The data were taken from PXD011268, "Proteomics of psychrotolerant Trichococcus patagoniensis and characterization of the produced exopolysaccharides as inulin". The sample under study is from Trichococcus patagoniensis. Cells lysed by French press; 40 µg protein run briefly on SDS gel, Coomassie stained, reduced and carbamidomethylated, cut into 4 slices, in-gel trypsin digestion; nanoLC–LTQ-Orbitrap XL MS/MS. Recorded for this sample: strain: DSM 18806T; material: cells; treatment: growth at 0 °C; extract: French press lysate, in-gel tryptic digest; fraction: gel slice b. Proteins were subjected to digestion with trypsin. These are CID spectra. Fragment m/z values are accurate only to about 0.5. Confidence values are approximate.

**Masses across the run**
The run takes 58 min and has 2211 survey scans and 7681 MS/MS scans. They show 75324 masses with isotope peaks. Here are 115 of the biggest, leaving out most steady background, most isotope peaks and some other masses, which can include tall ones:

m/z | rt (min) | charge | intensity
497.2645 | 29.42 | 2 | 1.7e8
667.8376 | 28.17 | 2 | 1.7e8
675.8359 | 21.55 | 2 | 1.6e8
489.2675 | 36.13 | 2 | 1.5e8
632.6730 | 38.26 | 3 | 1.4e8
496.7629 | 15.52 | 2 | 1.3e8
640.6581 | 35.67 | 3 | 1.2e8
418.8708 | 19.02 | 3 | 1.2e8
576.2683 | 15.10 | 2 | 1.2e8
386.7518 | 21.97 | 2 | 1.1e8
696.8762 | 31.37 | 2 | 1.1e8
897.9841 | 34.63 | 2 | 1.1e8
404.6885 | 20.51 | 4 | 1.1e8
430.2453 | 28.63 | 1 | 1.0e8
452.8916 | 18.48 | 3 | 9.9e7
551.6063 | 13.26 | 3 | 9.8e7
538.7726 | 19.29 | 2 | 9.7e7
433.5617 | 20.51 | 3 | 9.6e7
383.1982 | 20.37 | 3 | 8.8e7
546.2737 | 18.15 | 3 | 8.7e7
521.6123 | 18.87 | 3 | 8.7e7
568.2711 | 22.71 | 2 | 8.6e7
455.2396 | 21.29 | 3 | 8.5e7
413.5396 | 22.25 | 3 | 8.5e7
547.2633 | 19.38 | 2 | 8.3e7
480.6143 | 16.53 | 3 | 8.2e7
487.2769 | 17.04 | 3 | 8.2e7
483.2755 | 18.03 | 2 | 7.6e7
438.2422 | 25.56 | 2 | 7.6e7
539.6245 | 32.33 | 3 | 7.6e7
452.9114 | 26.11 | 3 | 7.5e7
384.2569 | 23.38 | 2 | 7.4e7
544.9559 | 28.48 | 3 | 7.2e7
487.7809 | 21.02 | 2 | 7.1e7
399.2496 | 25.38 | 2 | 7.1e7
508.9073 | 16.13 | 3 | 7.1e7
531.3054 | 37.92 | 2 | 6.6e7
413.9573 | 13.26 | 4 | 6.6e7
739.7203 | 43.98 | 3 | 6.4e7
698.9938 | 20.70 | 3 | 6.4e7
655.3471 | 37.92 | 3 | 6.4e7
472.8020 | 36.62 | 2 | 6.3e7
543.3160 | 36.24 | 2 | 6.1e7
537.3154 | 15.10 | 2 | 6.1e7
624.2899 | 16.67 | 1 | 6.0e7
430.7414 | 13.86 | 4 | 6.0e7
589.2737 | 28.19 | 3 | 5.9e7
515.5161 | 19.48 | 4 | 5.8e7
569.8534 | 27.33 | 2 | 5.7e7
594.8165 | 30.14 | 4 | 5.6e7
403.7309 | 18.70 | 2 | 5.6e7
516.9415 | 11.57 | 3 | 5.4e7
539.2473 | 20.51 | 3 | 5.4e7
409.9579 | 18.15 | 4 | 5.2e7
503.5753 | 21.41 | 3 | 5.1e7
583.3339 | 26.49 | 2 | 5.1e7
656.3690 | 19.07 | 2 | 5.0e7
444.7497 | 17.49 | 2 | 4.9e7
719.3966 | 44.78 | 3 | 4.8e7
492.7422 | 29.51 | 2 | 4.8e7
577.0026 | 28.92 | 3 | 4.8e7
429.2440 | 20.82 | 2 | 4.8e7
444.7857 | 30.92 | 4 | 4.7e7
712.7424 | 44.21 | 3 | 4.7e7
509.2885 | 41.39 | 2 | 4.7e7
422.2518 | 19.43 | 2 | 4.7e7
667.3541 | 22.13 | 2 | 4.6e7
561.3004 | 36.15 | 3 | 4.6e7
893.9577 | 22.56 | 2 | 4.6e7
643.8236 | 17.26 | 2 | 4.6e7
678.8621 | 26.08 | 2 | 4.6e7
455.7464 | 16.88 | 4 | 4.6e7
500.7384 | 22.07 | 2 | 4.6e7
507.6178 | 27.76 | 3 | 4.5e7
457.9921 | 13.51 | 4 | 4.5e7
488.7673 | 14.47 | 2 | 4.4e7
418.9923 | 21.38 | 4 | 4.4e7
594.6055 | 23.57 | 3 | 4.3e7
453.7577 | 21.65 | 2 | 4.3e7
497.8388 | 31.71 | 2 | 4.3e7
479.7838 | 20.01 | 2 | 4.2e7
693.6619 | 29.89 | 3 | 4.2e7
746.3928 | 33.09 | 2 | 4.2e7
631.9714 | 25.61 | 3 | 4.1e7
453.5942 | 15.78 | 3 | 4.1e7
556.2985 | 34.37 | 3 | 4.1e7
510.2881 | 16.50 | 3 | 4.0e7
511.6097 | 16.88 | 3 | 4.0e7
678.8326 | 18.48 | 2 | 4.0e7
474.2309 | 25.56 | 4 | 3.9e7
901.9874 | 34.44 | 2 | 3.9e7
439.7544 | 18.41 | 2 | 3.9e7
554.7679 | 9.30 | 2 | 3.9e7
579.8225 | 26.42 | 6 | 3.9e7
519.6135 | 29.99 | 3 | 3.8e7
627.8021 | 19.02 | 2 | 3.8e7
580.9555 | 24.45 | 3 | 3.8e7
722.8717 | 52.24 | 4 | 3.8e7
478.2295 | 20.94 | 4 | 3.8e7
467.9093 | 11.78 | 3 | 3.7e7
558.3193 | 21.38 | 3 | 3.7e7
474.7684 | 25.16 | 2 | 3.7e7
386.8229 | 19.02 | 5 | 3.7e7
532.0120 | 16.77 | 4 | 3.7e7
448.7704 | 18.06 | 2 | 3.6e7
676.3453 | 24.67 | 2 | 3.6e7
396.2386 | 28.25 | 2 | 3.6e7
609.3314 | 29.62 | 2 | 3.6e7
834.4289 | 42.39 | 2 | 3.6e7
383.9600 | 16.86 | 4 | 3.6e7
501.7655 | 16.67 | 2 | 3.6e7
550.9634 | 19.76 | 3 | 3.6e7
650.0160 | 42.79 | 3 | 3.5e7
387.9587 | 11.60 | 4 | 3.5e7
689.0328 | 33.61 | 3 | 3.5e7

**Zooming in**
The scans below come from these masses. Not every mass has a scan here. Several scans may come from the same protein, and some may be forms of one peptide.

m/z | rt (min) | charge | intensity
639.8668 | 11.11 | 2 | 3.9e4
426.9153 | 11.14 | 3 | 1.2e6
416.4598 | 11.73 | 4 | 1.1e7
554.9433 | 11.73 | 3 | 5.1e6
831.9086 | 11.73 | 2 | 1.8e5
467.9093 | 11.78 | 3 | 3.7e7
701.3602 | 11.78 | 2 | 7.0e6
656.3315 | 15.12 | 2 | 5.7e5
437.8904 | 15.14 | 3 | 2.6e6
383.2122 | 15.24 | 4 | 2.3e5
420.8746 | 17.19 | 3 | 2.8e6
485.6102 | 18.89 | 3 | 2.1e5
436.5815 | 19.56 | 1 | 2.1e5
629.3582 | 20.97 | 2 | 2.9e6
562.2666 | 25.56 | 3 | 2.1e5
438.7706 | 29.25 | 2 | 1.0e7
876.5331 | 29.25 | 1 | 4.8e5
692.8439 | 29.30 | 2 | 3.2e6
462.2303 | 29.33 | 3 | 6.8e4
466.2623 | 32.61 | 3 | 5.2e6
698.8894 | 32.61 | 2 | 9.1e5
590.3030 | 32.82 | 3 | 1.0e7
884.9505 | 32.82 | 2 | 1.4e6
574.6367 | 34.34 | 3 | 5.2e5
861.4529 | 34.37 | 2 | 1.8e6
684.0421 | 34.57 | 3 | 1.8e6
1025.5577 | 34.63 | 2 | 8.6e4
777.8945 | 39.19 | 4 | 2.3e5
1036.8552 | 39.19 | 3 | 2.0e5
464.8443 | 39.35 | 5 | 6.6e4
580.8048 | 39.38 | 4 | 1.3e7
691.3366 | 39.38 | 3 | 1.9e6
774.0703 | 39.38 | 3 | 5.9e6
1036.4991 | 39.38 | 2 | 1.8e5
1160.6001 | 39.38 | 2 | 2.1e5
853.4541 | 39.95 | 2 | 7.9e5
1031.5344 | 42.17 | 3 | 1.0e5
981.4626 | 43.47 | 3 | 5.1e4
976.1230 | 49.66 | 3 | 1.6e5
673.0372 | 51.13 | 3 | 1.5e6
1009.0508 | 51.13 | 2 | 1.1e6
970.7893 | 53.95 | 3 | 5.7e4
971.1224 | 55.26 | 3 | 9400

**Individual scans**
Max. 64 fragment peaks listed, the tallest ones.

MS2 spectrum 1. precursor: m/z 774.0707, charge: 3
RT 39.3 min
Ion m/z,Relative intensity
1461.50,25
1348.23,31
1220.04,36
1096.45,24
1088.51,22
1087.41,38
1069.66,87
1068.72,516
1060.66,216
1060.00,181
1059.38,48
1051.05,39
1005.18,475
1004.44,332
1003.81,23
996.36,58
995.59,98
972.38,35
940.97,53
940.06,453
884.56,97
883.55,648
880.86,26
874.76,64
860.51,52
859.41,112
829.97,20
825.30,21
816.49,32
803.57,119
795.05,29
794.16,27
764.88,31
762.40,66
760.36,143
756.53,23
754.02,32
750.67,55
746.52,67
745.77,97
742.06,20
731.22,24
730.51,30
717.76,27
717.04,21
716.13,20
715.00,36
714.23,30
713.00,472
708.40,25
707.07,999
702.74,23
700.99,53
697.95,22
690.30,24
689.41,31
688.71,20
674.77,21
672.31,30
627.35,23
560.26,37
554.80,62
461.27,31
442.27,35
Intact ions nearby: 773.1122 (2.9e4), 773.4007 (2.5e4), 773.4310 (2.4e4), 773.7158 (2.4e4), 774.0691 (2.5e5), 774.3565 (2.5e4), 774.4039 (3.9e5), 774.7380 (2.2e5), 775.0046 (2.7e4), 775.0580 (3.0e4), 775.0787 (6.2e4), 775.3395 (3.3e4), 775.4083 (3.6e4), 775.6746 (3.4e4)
ID: AIQELC(+57.02)DFQDKIVAEVGKEK (almost certain, 99%)
From: Polyribonucleotide nucleotidyltransferase (pnp, A0A2T5IRH4)
Marked peaks: 442.27 = b4, 461.27 = y4, 560.26 = y5, 674.77 = b11^2+, 689.41 = y6, 713.00 = y18^3+, 745.77 = y13^2+, 760.36 = y7, 803.57 = y14^2+, 816.49 = b14^2+, 859.41 = y8, 860.51 = y8 M+1, 883.55 = y15^2+, 940.06 = y16^2+, 995.59 = y17-H2O^2+, 1004.44 = y17^2+, 1060.00 = y18-NH3^2+ or y18-H2O^2+, 1068.72 = y18^2+

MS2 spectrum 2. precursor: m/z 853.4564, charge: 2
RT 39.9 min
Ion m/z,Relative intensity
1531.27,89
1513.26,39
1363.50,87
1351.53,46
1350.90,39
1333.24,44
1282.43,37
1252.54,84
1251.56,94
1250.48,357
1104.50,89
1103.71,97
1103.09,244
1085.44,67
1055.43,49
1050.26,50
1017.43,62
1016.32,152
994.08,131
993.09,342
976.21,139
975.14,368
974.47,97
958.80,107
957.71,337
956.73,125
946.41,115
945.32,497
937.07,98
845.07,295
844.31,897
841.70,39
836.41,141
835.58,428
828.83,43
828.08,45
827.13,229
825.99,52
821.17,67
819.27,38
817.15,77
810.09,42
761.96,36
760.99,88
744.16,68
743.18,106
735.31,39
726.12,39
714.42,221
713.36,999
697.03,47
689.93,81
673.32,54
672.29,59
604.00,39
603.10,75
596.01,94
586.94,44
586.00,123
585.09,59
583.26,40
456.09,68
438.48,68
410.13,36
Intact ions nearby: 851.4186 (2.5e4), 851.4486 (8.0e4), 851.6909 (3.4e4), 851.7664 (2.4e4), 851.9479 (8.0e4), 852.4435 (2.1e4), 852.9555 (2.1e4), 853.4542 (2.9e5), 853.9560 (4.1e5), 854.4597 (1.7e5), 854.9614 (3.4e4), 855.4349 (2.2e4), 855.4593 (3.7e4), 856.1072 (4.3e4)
ID: QTLLFSATMPNEVVR (almost certain, 99%)
From: ATP-dependent RNA helicase DbpA (dbpA, A0A2T5IB93)
Marked peaks: 456.09 = b4, 585.09 = b5-H2O, 586.00 = b5-NH3, 586.94 = b5-NH3 M+1, 603.10 = b5, 604.00 = b5 M+1, 672.29 = b6-H2O, 713.36 = y6, 714.42 = y6 M+1, 743.18 = b7-H2O, 827.13 = y7-NH3, 828.08 = y7-NH3 M+1, 945.32 = y8, 946.41 = y8 M+1, 993.09 = b9, 994.08 = b9 M+1, 1016.32 = y9, 1017.43 = y9 M+1, 1085.44 = y10-H2O, 1103.71 = y10, 1250.48 = y11, 1251.56 = y11 M+1, 1363.50 = y12

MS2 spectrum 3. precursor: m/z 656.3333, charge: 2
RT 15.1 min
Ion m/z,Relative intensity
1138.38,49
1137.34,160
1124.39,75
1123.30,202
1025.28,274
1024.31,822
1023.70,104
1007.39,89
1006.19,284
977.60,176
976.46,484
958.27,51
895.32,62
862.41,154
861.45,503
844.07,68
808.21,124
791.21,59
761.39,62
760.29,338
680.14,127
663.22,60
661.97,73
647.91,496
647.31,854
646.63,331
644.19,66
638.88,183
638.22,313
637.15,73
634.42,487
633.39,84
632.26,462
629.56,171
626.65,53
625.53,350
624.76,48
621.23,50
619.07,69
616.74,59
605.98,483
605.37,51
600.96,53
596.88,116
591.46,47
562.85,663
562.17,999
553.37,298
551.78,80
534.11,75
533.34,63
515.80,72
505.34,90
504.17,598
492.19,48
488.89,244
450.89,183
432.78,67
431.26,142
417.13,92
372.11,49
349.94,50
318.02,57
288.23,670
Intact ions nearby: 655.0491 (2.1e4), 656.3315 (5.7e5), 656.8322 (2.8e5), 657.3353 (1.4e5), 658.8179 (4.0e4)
ID: TSFDTQKSELR (almost certain, 99%)
From: ATP-dependent RNA helicase DbpA (dbpA, A0A2T5IB93)
Marked peaks: 288.23 = y2, 318.02 = b3-H2O, 417.13 = y3, 431.26 = y7^2+, 450.89 = b4, 488.89 = y8^2+, 504.17 = y4, 505.34 = y4 M+1, 534.11 = b5-H2O, 553.37 = y9-H2O^2+, 562.17 = y9^2+, 596.88 = y10-H2O^2+, 605.98 = y10^2+, 632.26 = y5, 633.39 = y5 M+1, 647.31 = parent-H2O^2+, 680.14 = b6, 760.29 = y6, 761.39 = y6 M+1, 791.21 = b7-NH3, 808.21 = b7, 861.45 = y7, 862.41 = y7 M+1, 895.32 = b8, 958.27 = y8-H2O, 976.46 = y8, 977.60 = y8 M+1, 1024.31 = b9, 1025.28 = b9 M+1, 1123.30 = y9, 1124.39 = y9 M+1, 1137.34 = b10, 1138.38 = b10 M+1

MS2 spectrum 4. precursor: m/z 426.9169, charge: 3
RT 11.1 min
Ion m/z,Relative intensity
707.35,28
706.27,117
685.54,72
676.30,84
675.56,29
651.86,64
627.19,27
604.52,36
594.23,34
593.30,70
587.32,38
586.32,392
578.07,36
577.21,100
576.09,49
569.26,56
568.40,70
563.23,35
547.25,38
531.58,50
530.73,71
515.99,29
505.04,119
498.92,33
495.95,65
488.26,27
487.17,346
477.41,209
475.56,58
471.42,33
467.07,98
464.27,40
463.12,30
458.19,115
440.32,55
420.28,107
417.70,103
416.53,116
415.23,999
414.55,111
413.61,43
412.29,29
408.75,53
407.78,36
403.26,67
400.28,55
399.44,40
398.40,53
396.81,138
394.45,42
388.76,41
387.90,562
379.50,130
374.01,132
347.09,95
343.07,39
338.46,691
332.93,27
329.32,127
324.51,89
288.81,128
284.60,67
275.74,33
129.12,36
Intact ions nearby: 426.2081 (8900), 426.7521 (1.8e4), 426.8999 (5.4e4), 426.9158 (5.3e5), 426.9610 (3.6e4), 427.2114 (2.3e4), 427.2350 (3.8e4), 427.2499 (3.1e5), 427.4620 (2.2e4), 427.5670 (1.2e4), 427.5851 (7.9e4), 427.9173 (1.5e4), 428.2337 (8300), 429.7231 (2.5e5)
ID: QKSHIVVGTPGR (almost certain, 99%)
From: ATP-dependent RNA helicase DbpA (dbpA, A0A2T5IB93)
Marked peaks: 329.32 = y3, 338.46 = b6-H2O^2+, 347.09 = b6^2+, 387.90 = b7-H2O^2+, 396.81 = b7^2+, 412.29 = y4-H2O, 416.53 = b8-H2O^2+, 467.07 = b9-H2O^2+, 487.17 = y5, 488.26 = y5 M+1, 586.32 = y6, 587.32 = y6 M+1, 685.54 = y7

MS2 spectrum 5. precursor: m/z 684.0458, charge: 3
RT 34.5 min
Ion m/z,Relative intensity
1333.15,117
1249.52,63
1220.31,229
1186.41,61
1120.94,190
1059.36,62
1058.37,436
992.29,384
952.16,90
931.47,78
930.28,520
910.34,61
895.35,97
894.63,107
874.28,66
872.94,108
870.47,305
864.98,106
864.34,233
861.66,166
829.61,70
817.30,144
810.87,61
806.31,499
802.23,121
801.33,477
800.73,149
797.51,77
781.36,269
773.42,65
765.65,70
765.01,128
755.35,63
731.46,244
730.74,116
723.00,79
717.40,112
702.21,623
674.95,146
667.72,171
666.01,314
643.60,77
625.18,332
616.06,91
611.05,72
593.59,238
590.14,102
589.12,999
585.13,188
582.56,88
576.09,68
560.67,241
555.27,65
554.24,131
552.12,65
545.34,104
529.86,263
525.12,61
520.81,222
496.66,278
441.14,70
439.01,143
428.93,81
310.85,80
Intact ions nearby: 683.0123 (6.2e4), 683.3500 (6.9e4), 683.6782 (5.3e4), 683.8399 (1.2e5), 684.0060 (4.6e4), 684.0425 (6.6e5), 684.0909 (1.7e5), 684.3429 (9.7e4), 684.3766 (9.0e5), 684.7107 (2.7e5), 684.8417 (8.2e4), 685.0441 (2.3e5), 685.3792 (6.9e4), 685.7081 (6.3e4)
ID: YFKPTQVQQEVIPMTLK (almost certain, 99%)
From: ATP-dependent RNA helicase DbpA (dbpA, A0A2T5IB93)
Marked peaks: 310.85 = b2, 439.01 = b3, 496.66 = b8^2+, 520.81 = y9-H2O^2+, 529.86 = y9^2+, 560.67 = b9^2+, 585.13 = y10-NH3^2+ or y10-H2O^2+, 589.12 = y5, 590.14 = y5 M+1, 593.59 = y10^2+, 625.18 = b10^2+, 674.95 = b11^2+, 702.21 = y6, 731.46 = b12^2+, 801.33 = y7, 802.23 = y7 M+1, 806.31 = y14^2+, 864.34 = b7, 870.47 = y15^2+, 930.28 = y8, 931.47 = y8 M+1, 952.16 = b16^2+, 992.29 = b8, 1058.37 = y9, 1059.36 = y9 M+1, 1186.41 = y10, 1249.52 = b10

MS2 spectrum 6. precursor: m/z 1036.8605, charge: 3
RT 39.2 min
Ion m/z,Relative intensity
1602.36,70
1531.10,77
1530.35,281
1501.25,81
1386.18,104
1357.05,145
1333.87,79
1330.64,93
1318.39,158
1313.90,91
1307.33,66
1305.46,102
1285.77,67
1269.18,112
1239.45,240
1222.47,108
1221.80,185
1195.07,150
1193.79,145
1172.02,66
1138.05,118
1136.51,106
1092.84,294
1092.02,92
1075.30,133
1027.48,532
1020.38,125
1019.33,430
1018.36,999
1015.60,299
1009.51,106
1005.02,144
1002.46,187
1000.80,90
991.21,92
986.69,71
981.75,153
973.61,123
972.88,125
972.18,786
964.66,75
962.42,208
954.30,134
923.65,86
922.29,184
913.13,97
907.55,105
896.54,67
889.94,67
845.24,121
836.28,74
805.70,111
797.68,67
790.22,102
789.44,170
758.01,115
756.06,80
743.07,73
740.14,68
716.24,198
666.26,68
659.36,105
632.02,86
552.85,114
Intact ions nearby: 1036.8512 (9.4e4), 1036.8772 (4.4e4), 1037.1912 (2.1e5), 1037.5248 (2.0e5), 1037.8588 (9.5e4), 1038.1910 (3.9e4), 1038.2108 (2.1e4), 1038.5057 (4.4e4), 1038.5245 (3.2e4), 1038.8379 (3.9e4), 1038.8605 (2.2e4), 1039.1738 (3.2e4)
ID: AAFVIEDETDKVLVNQNGEEALGIASM(+15.99)TK (highly likely, 90%)
From: serine-type D-Ala-D-Ala carboxypeptidase (C8U37_1134, A0A2T5IIE6)
Marked peaks: 666.26 = y6, 836.28 = y8, 907.55 = y9, 972.18 = b18^2+, 1009.51 = y19^2+, 1193.79 = b22^2+, 1222.47 = y12 or b23^2+

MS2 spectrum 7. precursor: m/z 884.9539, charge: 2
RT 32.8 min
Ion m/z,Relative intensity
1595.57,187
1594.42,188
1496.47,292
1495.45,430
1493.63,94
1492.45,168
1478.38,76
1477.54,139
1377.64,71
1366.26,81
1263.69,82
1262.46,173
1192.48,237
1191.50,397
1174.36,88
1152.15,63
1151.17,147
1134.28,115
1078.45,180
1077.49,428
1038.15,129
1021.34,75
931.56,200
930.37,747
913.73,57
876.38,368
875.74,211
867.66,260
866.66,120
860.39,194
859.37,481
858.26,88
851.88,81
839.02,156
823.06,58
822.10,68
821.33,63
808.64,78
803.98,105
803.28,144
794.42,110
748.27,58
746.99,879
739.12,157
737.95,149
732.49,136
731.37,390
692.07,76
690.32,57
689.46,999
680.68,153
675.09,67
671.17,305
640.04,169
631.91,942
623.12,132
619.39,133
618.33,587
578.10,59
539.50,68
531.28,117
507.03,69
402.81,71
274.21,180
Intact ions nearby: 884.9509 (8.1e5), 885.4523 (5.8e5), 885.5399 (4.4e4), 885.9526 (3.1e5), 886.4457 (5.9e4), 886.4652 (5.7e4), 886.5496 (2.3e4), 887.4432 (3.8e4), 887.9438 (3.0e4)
ID: YLDDANFAQISKEVR (almost certain, 99%)
From: Polyribonucleotide nucleotidyltransferase (pnp, A0A2T5IRH4)
Marked peaks: 274.21 = y2, 507.03 = b4, 531.28 = y4, 539.50 = y9^2+, 578.10 = b5, 618.33 = y5, 619.39 = y5 M+1, 631.91 = y11^2+, 675.09 = b6-NH3, 689.46 = y12^2+, 692.07 = b6, 731.37 = y6, 732.49 = y6 M+1, 737.95 = y13-H2O^2+, 746.99 = y13^2+, 748.27 = b13^2+, 794.42 = y14-H2O^2+, 803.28 = y14^2+, 821.33 = b7-H2O, 822.10 = b7-NH3, 839.02 = b7, 859.37 = y7, 860.39 = y7 M+1, 875.74 = parent-H2O^2+, 930.37 = y8, 931.56 = y8 M+1, 1021.34 = b9-NH3, 1038.15 = b9, 1077.49 = y9, 1078.45 = y9 M+1, 1134.28 = b10-NH3, 1151.17 = b10, 1152.15 = b10 M+1, 1191.50 = y10, 1192.48 = y10 M+1, 1262.46 = y11, 1377.64 = y12, 1477.54 = b13-H2O, 1478.38 = b13-H2O M+1, 1492.45 = y13, 1493.63 = y13 M+1, 1495.45 = b13, 1496.47 = b13 M+1, 1594.42 = b14, 1595.57 = b14 M+1

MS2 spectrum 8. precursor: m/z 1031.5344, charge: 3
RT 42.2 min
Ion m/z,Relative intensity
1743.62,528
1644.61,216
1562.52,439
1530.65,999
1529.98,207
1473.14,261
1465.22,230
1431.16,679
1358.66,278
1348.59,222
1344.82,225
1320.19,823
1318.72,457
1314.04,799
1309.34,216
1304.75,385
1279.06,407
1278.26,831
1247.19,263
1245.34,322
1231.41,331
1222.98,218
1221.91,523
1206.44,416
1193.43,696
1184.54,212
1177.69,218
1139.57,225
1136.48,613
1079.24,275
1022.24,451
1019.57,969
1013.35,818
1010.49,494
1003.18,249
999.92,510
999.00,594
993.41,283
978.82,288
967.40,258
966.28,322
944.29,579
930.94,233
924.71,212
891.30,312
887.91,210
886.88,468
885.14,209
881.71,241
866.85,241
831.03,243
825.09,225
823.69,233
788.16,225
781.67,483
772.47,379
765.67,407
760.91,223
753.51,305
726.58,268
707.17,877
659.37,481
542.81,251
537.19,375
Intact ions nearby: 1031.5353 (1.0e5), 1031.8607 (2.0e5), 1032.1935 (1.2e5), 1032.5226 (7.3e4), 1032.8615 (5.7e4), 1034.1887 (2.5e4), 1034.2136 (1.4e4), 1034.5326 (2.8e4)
ID: AAFVIEDETDKVLVNQNGEEALGIASMTK (highly likely, 90%)
From: serine-type D-Ala-D-Ala carboxypeptidase (C8U37_1134, A0A2T5IIE6)
Marked peaks: 537.19 = y5, 707.17 = y7, 765.67 = b14^2+, 781.67 = y15^2+, 831.03 = y16^2+, 886.88 = b16^2+, 891.30 = y9, 944.29 = b17^2+, 1184.54 = b22-H2O^2+, 1193.43 = b22^2+, 1206.44 = y12, 1221.91 = b23^2+, 1231.41 = y23^2+, 1278.26 = b24^2+, 1314.04 = b25^2+, 1320.19 = y13, 1348.59 = b26-H2O^2+, 1530.65 = b14, 1562.52 = y15, 1644.61 = b15

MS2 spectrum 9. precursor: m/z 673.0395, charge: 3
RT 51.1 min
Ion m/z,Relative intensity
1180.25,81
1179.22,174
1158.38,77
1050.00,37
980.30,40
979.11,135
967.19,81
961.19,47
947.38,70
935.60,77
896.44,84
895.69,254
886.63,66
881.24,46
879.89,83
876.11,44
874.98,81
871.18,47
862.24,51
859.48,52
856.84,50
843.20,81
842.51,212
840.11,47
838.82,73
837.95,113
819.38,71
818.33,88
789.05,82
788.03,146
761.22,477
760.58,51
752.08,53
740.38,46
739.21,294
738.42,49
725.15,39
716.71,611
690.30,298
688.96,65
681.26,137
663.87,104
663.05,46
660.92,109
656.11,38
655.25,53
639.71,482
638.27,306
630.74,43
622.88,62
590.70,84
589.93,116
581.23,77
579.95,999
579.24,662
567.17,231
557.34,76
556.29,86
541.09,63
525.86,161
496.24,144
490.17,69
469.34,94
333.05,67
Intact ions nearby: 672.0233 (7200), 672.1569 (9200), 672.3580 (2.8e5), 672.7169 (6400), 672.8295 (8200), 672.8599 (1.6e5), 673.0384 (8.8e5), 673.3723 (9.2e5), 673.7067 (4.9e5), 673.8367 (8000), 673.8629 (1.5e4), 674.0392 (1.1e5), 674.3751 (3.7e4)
ID: LLSLNPELVAEVTAAYGEK (almost certain, 99%)
From: Polyribonucleotide nucleotidyltransferase (pnp, A0A2T5IRH4)
Marked peaks: 333.05 = y3, 490.17 = b9^2+, 496.24 = y4, 525.86 = b10^2+, 541.09 = b5, 567.17 = y5, 638.27 = y6 or b6, 639.71 = b12^2+, 681.26 = b13-H2O^2+ or y13-H2O^2+, 690.30 = y13^2+ or b13^2+, 716.71 = b14-H2O^2+, 739.21 = y7, 740.38 = y7 M+1, 761.22 = b15^2+, 843.20 = b16^2+ or y16-H2O^2+, 895.69 = y17^2+, 967.19 = y9

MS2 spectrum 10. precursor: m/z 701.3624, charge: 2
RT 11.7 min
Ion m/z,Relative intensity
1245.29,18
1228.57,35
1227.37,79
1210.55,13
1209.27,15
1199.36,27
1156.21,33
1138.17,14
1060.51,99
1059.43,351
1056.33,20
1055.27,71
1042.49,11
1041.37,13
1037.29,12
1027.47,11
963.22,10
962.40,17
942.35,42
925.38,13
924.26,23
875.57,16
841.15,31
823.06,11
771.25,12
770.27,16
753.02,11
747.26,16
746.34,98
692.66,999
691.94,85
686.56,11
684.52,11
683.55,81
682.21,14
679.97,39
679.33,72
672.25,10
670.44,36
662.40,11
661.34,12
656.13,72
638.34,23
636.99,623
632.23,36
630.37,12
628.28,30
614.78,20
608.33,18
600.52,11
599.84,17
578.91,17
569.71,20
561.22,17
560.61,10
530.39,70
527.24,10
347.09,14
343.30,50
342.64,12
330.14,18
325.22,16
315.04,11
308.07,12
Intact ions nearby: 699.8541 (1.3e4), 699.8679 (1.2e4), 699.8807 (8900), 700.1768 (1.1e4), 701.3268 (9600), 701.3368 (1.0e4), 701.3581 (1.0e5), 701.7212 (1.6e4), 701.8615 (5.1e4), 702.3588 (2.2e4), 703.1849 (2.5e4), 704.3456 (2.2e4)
ID: EGRPSENATLTAR (almost certain, 99%)
From: Polyribonucleotide nucleotidyltransferase (pnp, A0A2T5IRH4)
Marked peaks: 530.39 = y10^2+, 632.23 = y6, 636.99 = y12^2+, 638.34 = b6-H2O, 656.13 = b6, 692.66 = parent-H2O^2+, 746.34 = y7, 747.26 = y7 M+1, 841.15 = b8, 924.26 = b9-H2O, 925.38 = b9-H2O M+1, 942.35 = b9, 1055.27 = b10, 1056.33 = b10 M+1, 1059.43 = y10, 1060.51 = y10 M+1, 1156.21 = b11, 1199.36 = a12, 1227.37 = b12

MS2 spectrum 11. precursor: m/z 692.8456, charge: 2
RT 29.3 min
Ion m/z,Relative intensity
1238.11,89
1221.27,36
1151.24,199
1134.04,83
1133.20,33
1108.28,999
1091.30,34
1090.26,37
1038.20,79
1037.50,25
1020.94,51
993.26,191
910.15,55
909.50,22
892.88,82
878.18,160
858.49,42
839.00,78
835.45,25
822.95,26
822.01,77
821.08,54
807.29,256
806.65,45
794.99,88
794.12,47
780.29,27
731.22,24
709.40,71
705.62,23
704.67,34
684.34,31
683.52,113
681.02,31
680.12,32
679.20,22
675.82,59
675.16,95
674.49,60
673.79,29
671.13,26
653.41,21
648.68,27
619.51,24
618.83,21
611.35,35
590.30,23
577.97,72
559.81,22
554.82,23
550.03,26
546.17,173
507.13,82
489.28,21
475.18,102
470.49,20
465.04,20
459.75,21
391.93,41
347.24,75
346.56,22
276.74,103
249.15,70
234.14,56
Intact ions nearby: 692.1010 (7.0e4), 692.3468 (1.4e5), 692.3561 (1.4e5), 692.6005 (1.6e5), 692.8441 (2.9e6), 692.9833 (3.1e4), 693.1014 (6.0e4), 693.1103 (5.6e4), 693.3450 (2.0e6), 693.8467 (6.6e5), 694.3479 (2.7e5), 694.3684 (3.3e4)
Relative to scan 7, the neutral mass is about 384.22 Da lighter. Recurring here: that scan's b4, b5, b7, b9 and b10. Moved by the same mass: that scan's y7 to 475.18 (y4 here), y8 to 546.17 (y5 here), y10 to 807.29 (y7 here), y11 to 878.18 (y8 here), y12 to 993.26 (y9 here).
ID: YLDDANFAQISK (almost certain, 99%)
From: Polyribonucleotide nucleotidyltransferase (pnp, A0A2T5IRH4)
Marked peaks: 276.74 = b2, 391.93 = b3, 475.18 = y4, 507.13 = b4, 546.17 = y5, 550.03 = a5, 577.97 = b5, 675.16 = y6-H2O or b6-NH3, 683.52 = parent-H2O^2+, 807.29 = y7, 821.08 = b7-H2O, 822.01 = b7-NH3, 822.95 = b7-NH3 M+1, 839.00 = b7, 878.18 = y8, 910.15 = b8, 993.26 = y9, 1038.20 = b9, 1090.26 = y10-H2O, 1108.28 = y10, 1133.20 = b10-H2O, 1151.24 = b10, 1238.11 = b11

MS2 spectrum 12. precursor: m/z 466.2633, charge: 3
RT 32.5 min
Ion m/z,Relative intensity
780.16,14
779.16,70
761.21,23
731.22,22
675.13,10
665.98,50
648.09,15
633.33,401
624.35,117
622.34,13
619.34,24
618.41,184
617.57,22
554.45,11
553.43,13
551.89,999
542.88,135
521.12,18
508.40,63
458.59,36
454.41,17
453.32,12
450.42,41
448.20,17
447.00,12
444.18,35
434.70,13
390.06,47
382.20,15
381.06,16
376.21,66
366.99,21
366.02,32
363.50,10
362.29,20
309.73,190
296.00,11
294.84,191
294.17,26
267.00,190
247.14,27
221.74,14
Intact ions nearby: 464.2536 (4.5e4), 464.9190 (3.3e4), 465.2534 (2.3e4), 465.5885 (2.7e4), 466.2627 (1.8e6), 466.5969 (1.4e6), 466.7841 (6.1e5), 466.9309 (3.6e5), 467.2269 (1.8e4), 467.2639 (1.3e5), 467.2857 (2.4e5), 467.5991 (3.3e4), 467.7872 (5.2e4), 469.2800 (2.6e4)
ID: MYSVGKIPGGFIK (almost certain, 99%)
From: Polyribonucleotide nucleotidyltransferase (pnp, A0A2T5IRH4)
Marked peaks: 267.00 = a2, 294.84 = b2, 309.73 = y6^2+, 366.02 = y7^2+, 508.40 = y10^2+, 542.88 = y11-H2O^2+, 551.89 = y11^2+, 618.41 = y6, 619.34 = y6 M+1, 624.35 = y12-H2O^2+, 633.33 = y12^2+, 665.98 = b6, 731.22 = y7, 761.21 = b7-H2O, 779.16 = b7, 780.16 = b7 M+1

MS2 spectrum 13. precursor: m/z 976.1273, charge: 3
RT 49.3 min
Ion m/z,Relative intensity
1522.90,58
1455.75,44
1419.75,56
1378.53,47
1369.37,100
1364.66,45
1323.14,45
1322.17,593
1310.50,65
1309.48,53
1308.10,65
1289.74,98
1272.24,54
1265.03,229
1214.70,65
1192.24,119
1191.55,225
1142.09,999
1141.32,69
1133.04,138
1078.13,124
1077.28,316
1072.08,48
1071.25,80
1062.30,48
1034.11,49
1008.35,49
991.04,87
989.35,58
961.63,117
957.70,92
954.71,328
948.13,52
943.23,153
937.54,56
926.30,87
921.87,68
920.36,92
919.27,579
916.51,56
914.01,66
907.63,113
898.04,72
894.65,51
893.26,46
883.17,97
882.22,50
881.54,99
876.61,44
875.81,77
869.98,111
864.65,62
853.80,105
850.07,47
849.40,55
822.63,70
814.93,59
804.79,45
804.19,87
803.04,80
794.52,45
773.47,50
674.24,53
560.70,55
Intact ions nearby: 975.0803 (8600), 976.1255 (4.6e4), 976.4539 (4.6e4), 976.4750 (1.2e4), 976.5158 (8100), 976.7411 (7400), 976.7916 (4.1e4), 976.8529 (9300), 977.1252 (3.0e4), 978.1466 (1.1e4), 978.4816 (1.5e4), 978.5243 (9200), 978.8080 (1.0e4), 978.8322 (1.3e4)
ID: VAINM(+15.99)VESSAAMVNEEDMLGALM(+15.99)FGHK (more likely than not, 75%); VAINM(+15.99)VESSAAMVNEEDM(+15.99)LGALMFGHK (less likely, 25%)
From: Polyribonucleotide nucleotidyltransferase (pnp, A0A2T5IRH4)
Marked peaks, assuming the first: 773.47 = b7, 804.19 = y14^2+, 853.80 = y15^2+, 919.27 = y16^2+, 943.23 = y26^3+, 954.71 = y17^2+, 1034.11 = y19^2+, 1077.28 = y20^2+, 1133.04 = y21-H2O^2+, 1142.09 = y21^2+, 1191.55 = y22^2+, 1265.03 = y23^2+, 1322.17 = y24^2+ or b25^2+, 1364.66 = y12, 1378.53 = y25^2+

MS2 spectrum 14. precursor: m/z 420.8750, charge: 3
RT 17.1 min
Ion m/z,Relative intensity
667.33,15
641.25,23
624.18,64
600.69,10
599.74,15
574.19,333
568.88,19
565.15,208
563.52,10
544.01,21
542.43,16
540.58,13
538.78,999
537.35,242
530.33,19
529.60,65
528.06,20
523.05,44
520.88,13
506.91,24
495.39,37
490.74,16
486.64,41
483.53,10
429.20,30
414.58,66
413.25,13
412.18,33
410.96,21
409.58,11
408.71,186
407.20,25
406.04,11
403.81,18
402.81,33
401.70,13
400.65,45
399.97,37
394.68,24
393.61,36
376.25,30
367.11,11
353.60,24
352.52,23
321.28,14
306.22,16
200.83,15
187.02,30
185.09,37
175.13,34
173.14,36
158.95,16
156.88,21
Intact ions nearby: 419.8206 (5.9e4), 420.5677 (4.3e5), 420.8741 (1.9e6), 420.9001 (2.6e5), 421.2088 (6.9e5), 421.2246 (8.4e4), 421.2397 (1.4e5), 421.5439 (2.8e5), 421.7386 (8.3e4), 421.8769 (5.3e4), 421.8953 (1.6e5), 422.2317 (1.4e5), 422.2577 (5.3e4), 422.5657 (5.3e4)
ID: LASFYM(+15.99)KNDR (more likely than not, 70%)
From: ATP-dependent RNA helicase DbpA (dbpA, A0A2T5IB93), if the peptide is right
Marked peaks: 175.13 = y1, 185.09 = b2, 429.20 = b7^2+, 495.39 = y7^2+, 538.78 = y8^2+, 565.15 = y9-H2O^2+, 574.19 = y9^2+

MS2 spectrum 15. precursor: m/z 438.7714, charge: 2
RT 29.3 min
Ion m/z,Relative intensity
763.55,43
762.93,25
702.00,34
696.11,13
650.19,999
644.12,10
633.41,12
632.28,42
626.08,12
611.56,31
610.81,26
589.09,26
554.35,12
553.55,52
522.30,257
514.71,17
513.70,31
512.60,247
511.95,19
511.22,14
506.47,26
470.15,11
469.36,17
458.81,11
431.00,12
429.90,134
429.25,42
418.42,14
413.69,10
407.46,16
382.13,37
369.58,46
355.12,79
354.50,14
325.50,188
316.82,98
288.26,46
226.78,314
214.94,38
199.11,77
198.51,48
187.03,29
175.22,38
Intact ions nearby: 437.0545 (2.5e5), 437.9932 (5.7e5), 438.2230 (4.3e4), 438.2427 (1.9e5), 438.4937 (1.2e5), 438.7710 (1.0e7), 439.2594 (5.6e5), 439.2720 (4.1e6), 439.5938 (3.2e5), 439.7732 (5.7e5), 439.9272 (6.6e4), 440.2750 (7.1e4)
ID: ILQSFIR (almost certain, 98%)
From: ATP-dependent RNA helicase DbpA (dbpA, A0A2T5IB93)
Marked peaks: 199.11 = a2, 226.78 = b2, 288.26 = y2, 316.82 = y5-H2O^2+, 325.50 = y5^2+, 355.12 = b3, 382.13 = y6^2+, 429.90 = parent-H2O^2+, 522.30 = y4, 589.09 = b5, 632.28 = y5-H2O, 633.41 = y5-H2O M+1, 650.19 = y5

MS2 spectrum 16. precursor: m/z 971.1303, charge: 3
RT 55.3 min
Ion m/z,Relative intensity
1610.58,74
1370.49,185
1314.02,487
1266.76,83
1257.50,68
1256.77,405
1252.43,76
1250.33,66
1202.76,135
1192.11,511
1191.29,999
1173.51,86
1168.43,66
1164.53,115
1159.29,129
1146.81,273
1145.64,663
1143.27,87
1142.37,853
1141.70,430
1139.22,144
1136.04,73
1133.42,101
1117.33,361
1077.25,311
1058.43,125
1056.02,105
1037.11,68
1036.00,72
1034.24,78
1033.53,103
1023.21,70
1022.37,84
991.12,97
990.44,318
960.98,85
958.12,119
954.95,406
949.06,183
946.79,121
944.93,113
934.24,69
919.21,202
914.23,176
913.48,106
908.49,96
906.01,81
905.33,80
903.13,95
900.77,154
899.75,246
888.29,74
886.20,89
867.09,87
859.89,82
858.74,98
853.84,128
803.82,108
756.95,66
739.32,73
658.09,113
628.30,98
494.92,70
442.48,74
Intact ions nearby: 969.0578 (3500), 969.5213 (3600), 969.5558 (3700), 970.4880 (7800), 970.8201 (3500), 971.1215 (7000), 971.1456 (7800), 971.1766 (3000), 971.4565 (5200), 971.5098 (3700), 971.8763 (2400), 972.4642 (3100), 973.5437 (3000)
ID: VAINMVESSAAMVNEEDM(+15.99)LGALMFGHK with an M+1 precursor (about even, 50%); VAINMVESSAAMVNEEDMLGALM(+15.99)FGHK with an M+1 precursor (less likely, 25%); VAINMVESSAAM(+15.99)VNEEDMLGALMFGHK with an M+1 precursor (less likely, 10%)
From: Polyribonucleotide nucleotidyltransferase (pnp, A0A2T5IRH4)
Marked peaks, assuming the first: 628.30 = b6, 739.32 = b7-H2O, 853.84 = y15^2+, 913.48 = b9-H2O, 914.23 = y25^3+ or b9-NH3, 954.95 = y17^2+, 990.44 = y18^2+, 1034.24 = y19^2+, 1077.25 = y20^2+, 1142.37 = y21^2+, 1191.29 = y22^2+, 1256.77 = y23^2+, 1314.02 = y24^2+ or b25^2+, 1370.49 = y25^2+

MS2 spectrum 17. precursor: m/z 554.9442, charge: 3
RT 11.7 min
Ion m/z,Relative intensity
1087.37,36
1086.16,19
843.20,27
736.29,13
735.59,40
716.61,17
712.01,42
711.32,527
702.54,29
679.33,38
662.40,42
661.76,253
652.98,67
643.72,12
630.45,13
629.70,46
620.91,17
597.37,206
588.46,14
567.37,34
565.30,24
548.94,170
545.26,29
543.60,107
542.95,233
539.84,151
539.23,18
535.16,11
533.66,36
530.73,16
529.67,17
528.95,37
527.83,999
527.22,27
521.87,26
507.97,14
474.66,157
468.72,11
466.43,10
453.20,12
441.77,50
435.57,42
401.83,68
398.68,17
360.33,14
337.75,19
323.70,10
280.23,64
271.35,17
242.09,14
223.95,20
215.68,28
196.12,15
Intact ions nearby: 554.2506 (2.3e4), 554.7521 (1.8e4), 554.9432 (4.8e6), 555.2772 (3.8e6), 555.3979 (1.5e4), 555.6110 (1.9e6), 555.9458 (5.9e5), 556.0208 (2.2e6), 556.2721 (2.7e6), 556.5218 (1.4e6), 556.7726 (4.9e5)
ID: QIVEDM(+15.99)EKDEVRR (almost certain, 99%)
From: Polyribonucleotide nucleotidyltransferase (pnp, A0A2T5IRH4)
Marked peaks: 215.68 = y3^2+, 280.23 = y4^2+, 401.83 = y6^2+, 441.77 = y10^3+, 474.66 = y11^3+, 539.84 = y8^2+, 543.60 = b9-H2O^2+, 548.94 = parent-H2O^3+, 567.37 = b5-H2O, 597.37 = y9^2+, 652.98 = y10-H2O^2+, 661.76 = y10^2+, 702.54 = y11-H2O^2+, 711.32 = y11^2+, 1087.37 = b9-NH3

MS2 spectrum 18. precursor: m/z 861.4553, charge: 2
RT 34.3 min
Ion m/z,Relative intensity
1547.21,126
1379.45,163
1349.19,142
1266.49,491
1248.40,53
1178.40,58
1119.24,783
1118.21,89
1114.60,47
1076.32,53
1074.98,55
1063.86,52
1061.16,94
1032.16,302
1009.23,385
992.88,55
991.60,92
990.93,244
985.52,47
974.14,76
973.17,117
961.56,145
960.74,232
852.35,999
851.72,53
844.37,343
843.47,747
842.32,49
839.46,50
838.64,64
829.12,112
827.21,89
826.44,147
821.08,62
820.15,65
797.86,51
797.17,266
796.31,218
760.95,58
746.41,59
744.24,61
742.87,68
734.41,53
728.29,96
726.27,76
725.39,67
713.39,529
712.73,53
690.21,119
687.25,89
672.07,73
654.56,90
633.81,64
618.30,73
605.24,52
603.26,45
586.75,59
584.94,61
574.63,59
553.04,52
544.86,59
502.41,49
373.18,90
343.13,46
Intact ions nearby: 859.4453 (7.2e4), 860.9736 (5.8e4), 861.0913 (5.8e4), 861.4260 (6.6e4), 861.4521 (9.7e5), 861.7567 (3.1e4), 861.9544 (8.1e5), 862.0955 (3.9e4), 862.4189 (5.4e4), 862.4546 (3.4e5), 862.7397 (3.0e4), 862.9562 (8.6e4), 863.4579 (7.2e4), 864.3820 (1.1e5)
Against scan 2, this peptide measures about 16.00 Da heavier. Shared peaks include that scan's b5 and y6. Moved by the same mass: scan 2's b9 to 1009.23, y9 to 1032.16, y10 to 1119.24, y11 to 1266.49, y12 to 1379.45.
ID: QTLLFSATM(+15.99)PNEVVR (almost certain, 99%)
From: ATP-dependent RNA helicase DbpA (dbpA, A0A2T5IB93)
Marked peaks: 343.13 = b3, 373.18 = y3, 603.26 = b5, 633.81 = y11^2+, 672.07 = b6-H2O, 690.21 = b6, 713.39 = y6, 744.24 = b7-NH3, 797.17 = y14^2+, 842.32 = y7-H2O, 852.35 = parent-H2O^2+, 1009.23 = b9, 1032.16 = y9, 1119.24 = y10, 1248.40 = y11-H2O, 1266.49 = y11, 1379.45 = y12

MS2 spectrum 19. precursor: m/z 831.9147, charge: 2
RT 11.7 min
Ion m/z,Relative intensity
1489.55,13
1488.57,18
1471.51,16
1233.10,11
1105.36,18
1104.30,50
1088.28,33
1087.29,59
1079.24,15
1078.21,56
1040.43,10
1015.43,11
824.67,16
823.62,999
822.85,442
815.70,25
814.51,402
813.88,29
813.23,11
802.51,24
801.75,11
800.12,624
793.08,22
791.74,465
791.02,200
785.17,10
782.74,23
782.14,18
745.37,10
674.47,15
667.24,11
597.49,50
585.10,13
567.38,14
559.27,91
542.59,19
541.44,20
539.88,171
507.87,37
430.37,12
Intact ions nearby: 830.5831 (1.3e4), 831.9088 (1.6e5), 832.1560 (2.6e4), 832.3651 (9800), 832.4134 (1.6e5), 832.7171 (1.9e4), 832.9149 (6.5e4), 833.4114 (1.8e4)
ID: QIVEDM(+15.99)EKDEVRR (almost certain, 99%)
From: Polyribonucleotide nucleotidyltransferase (pnp, A0A2T5IRH4)
Marked peaks: 539.88 = y8^2+, 559.27 = y4, 597.49 = y9^2+, 802.51 = y6, 822.85 = parent-H2O^2+, 823.62 = parent-NH3^2+, 1078.21 = y8, 1079.24 = y8 M+1, 1087.29 = b9-NH3, 1088.28 = b9-NH3 M+1, 1104.30 = b9, 1105.36 = b9 M+1, 1488.57 = b12, 1489.55 = b12 M+1

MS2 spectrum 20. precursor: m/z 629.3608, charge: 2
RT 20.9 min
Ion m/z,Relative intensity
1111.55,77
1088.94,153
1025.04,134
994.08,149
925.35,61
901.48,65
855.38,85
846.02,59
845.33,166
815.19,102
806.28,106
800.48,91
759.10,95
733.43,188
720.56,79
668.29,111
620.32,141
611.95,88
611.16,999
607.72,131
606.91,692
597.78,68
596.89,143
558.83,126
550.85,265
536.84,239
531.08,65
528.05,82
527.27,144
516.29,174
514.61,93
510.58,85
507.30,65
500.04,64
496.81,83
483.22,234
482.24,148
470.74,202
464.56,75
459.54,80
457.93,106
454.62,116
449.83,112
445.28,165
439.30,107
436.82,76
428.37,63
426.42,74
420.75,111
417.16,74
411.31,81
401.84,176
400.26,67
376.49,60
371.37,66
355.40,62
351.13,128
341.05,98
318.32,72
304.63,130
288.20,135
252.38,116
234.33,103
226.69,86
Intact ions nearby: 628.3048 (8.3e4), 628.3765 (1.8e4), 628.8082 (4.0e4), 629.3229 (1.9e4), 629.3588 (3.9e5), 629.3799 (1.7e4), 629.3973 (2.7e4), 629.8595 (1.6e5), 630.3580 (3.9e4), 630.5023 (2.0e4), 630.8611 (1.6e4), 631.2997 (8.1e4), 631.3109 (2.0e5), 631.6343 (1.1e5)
ID: no peptide assigned

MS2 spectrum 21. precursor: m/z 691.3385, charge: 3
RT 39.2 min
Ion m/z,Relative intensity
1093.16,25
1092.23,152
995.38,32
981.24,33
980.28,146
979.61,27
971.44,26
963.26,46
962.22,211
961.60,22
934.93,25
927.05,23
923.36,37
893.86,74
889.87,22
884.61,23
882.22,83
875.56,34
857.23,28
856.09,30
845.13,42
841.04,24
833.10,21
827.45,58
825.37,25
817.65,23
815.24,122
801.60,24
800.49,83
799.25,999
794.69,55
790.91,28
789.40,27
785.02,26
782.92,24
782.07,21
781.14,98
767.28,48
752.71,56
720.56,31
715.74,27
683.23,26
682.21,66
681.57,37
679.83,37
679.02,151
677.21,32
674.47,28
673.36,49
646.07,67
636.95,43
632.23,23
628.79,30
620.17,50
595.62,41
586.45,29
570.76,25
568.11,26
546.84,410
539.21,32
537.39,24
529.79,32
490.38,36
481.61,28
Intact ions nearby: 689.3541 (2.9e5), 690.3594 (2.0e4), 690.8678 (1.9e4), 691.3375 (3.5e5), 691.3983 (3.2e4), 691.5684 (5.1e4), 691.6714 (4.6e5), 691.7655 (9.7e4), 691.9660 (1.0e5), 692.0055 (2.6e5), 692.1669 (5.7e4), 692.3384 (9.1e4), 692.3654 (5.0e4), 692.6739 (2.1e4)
ID: EPKDTDFFPLTVNYEEK (almost certain, 99%)
From: Polyribonucleotide nucleotidyltransferase (pnp, A0A2T5IRH4)
Marked peaks: 546.84 = y9^2+, 568.11 = y4, 682.21 = y5, 683.23 = y5 M+1, 781.14 = y6, 782.07 = y6 M+1, 815.24 = b7-H2O, 833.10 = b7, 882.22 = y7, 962.22 = b8-H2O, 963.26 = b8-H2O M+1, 980.28 = b8, 981.24 = b8 M+1, 995.38 = y8, 1092.23 = y9, 1093.16 = y9 M+1

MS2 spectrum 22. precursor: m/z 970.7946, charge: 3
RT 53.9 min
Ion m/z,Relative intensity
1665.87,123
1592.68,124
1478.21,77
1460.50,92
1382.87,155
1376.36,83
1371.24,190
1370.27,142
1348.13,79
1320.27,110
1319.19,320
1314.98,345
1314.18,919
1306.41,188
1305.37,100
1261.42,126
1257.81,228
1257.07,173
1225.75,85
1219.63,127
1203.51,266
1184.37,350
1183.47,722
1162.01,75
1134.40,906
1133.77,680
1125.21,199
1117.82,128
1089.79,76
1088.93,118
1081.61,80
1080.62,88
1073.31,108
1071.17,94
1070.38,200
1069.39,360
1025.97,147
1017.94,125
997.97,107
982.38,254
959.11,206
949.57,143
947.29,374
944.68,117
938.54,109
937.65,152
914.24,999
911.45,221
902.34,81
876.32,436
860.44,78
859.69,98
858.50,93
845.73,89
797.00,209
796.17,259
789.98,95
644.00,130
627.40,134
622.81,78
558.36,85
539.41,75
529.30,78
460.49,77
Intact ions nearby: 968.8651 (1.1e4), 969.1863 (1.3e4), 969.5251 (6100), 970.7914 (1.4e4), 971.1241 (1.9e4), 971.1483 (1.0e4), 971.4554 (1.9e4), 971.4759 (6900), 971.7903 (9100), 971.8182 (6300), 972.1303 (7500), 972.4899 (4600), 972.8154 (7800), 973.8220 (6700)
ID: VAINM(+15.99)VESSAAMVNEEDMLGALMFGHK (almost certain, 99%)
From: Polyribonucleotide nucleotidyltransferase (pnp, A0A2T5IRH4)
Marked peaks: 627.40 = b6-NH3, 796.17 = y14^2+, 911.45 = y16^2+, 914.24 = y25^3+, 947.29 = y17^2+ or b9, 982.38 = y18^2+, 1025.97 = y19^2+ or b19^2+, 1069.39 = y20^2+, 1125.21 = y21-H2O^2+, 1134.40 = y21^2+, 1183.47 = y22^2+, 1219.63 = y11, 1257.07 = y23^2+, 1314.18 = y24^2+ or b25^2+, 1382.87 = b26^2+

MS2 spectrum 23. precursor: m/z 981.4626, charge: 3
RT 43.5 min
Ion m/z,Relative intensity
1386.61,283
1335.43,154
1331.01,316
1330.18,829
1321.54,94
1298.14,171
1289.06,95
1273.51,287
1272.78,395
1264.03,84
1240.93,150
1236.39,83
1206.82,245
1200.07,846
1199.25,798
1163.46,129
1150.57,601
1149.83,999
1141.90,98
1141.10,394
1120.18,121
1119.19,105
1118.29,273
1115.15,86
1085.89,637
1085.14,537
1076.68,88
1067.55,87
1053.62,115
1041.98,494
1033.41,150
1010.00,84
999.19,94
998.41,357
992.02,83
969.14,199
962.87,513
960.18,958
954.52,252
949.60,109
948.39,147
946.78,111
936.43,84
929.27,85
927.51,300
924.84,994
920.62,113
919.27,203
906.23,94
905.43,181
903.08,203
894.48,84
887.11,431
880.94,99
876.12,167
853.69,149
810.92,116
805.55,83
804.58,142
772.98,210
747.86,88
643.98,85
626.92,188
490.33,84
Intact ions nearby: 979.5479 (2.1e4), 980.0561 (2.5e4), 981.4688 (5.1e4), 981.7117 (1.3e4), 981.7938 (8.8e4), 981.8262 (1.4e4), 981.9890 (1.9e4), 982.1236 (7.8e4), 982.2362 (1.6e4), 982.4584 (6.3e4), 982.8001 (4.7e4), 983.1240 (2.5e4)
ID: VAINM(+31.99)VESSAAMVNEEDM(+15.99)LGALMFGHK (less likely, 20%); VAINM(+31.99)VESSAAMVNEEDMLGALM(+15.99)FGHK (less likely, 15%)
From: Polyribonucleotide nucleotidyltransferase (pnp, A0A2T5IRH4), if the peptide is right
Marked peaks, assuming the first: 804.58 = y14^2+, 887.11 = y24^3+, 903.08 = b17-H2O^2+, 924.84 = y25^3+, 1041.98 = b19^2+, 1236.39 = b12, 1272.78 = y23^2+, 1330.18 = y24^2+ or b25^2+, 1386.61 = y25^2+

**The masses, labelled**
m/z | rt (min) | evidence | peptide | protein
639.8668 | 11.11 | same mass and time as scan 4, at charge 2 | QKSHIVVGTPGR | dbpA
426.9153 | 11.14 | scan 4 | QKSHIVVGTPGR | dbpA
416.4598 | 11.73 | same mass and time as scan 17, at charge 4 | QIVEDM(+15.99)EKDEVRR | pnp
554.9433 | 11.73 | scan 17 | QIVEDM(+15.99)EKDEVRR | pnp
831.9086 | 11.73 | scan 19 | QIVEDM(+15.99)EKDEVRR | pnp
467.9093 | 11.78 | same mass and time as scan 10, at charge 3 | EGRPSENATLTAR | pnp
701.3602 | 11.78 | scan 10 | EGRPSENATLTAR | pnp
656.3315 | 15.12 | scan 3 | TSFDTQKSELR | dbpA
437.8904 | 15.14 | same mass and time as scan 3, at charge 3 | TSFDTQKSELR | dbpA
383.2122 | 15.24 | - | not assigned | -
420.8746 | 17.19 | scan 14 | LASFYM(+15.99)KNDR (uncertain) | dbpA, if the peptide is right
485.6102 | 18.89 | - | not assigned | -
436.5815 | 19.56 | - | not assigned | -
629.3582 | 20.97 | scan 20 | not assigned | -
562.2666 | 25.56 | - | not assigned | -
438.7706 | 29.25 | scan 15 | ILQSFIR | dbpA
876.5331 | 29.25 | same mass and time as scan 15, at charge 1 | ILQSFIR | dbpA
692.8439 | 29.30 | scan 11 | YLDDANFAQISK | pnp
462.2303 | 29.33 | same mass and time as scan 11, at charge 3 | YLDDANFAQISK | pnp
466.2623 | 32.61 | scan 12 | MYSVGKIPGGFIK | pnp
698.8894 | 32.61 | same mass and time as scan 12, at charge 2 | MYSVGKIPGGFIK | pnp
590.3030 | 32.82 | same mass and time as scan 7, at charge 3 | YLDDANFAQISKEVR | pnp
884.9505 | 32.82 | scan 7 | YLDDANFAQISKEVR | pnp
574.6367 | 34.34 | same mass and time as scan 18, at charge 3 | QTLLFSATM(+15.99)PNEVVR | dbpA
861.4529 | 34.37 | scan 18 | QTLLFSATM(+15.99)PNEVVR | dbpA
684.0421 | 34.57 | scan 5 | YFKPTQVQQEVIPMTLK | dbpA
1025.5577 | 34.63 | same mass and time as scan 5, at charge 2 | YFKPTQVQQEVIPMTLK | dbpA
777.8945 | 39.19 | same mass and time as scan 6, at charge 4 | AAFVIEDETDKVLVNQNGEEALGIASM(+15.99)TK | serine-type D-Ala-D-Ala carboxypeptidase (A0A2T5IIE6)
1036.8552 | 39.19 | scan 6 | AAFVIEDETDKVLVNQNGEEALGIASM(+15.99)TK | serine-type D-Ala-D-Ala carboxypeptidase (A0A2T5IIE6)
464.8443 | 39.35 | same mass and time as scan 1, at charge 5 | AIQELC(+57.02)DFQDKIVAEVGKEK | pnp
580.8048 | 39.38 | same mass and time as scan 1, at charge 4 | AIQELC(+57.02)DFQDKIVAEVGKEK | pnp
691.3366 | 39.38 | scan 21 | EPKDTDFFPLTVNYEEK | pnp
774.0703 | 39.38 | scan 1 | AIQELC(+57.02)DFQDKIVAEVGKEK | pnp
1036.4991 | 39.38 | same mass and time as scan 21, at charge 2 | EPKDTDFFPLTVNYEEK | pnp
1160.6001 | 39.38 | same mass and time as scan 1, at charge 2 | AIQELC(+57.02)DFQDKIVAEVGKEK | pnp
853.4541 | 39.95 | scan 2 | QTLLFSATMPNEVVR | dbpA
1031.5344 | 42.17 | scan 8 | AAFVIEDETDKVLVNQNGEEALGIASMTK | serine-type D-Ala-D-Ala carboxypeptidase (A0A2T5IIE6)
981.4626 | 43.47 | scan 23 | VAINM(+31.99)VESSAAMVNEEDM(+15.99)LGALMFGHK (only a guess) | pnp, if the peptide is right
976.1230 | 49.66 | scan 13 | VAINM(+15.99)VESSAAMVNEEDMLGALM(+15.99)FGHK (site uncertain) | pnp
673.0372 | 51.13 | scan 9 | LLSLNPELVAEVTAAYGEK | pnp
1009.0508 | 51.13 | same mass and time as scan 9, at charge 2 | LLSLNPELVAEVTAAYGEK | pnp
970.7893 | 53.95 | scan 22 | VAINM(+15.99)VESSAAMVNEEDMLGALMFGHK | pnp
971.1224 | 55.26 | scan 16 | VAINMVESSAAMVNEEDM(+15.99)LGALMFGHK with an M+1 precursor (site uncertain) | pnp

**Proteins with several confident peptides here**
- Scans 1, 7, 9, 10, 11, 12, 13, 16, 17, 19, 21 and 22: 9 peptides of Polyribonucleotide nucleotidyltransferase (pnp, A0A2T5IRH4). These scans cover residues 49-78, 80-92, 183-229, 234-252 and 284-311 of its 702 residues. Scan 23 may belong here too.
- Scans 2, 3, 4, 5, 15 and 18: 5 peptides of ATP-dependent RNA helicase DbpA (dbpA, A0A2T5IB93). These scans cover residues 24-40, 110-132, 179-193 and 218-224 of its 482 residues. Scan 14 may belong here too.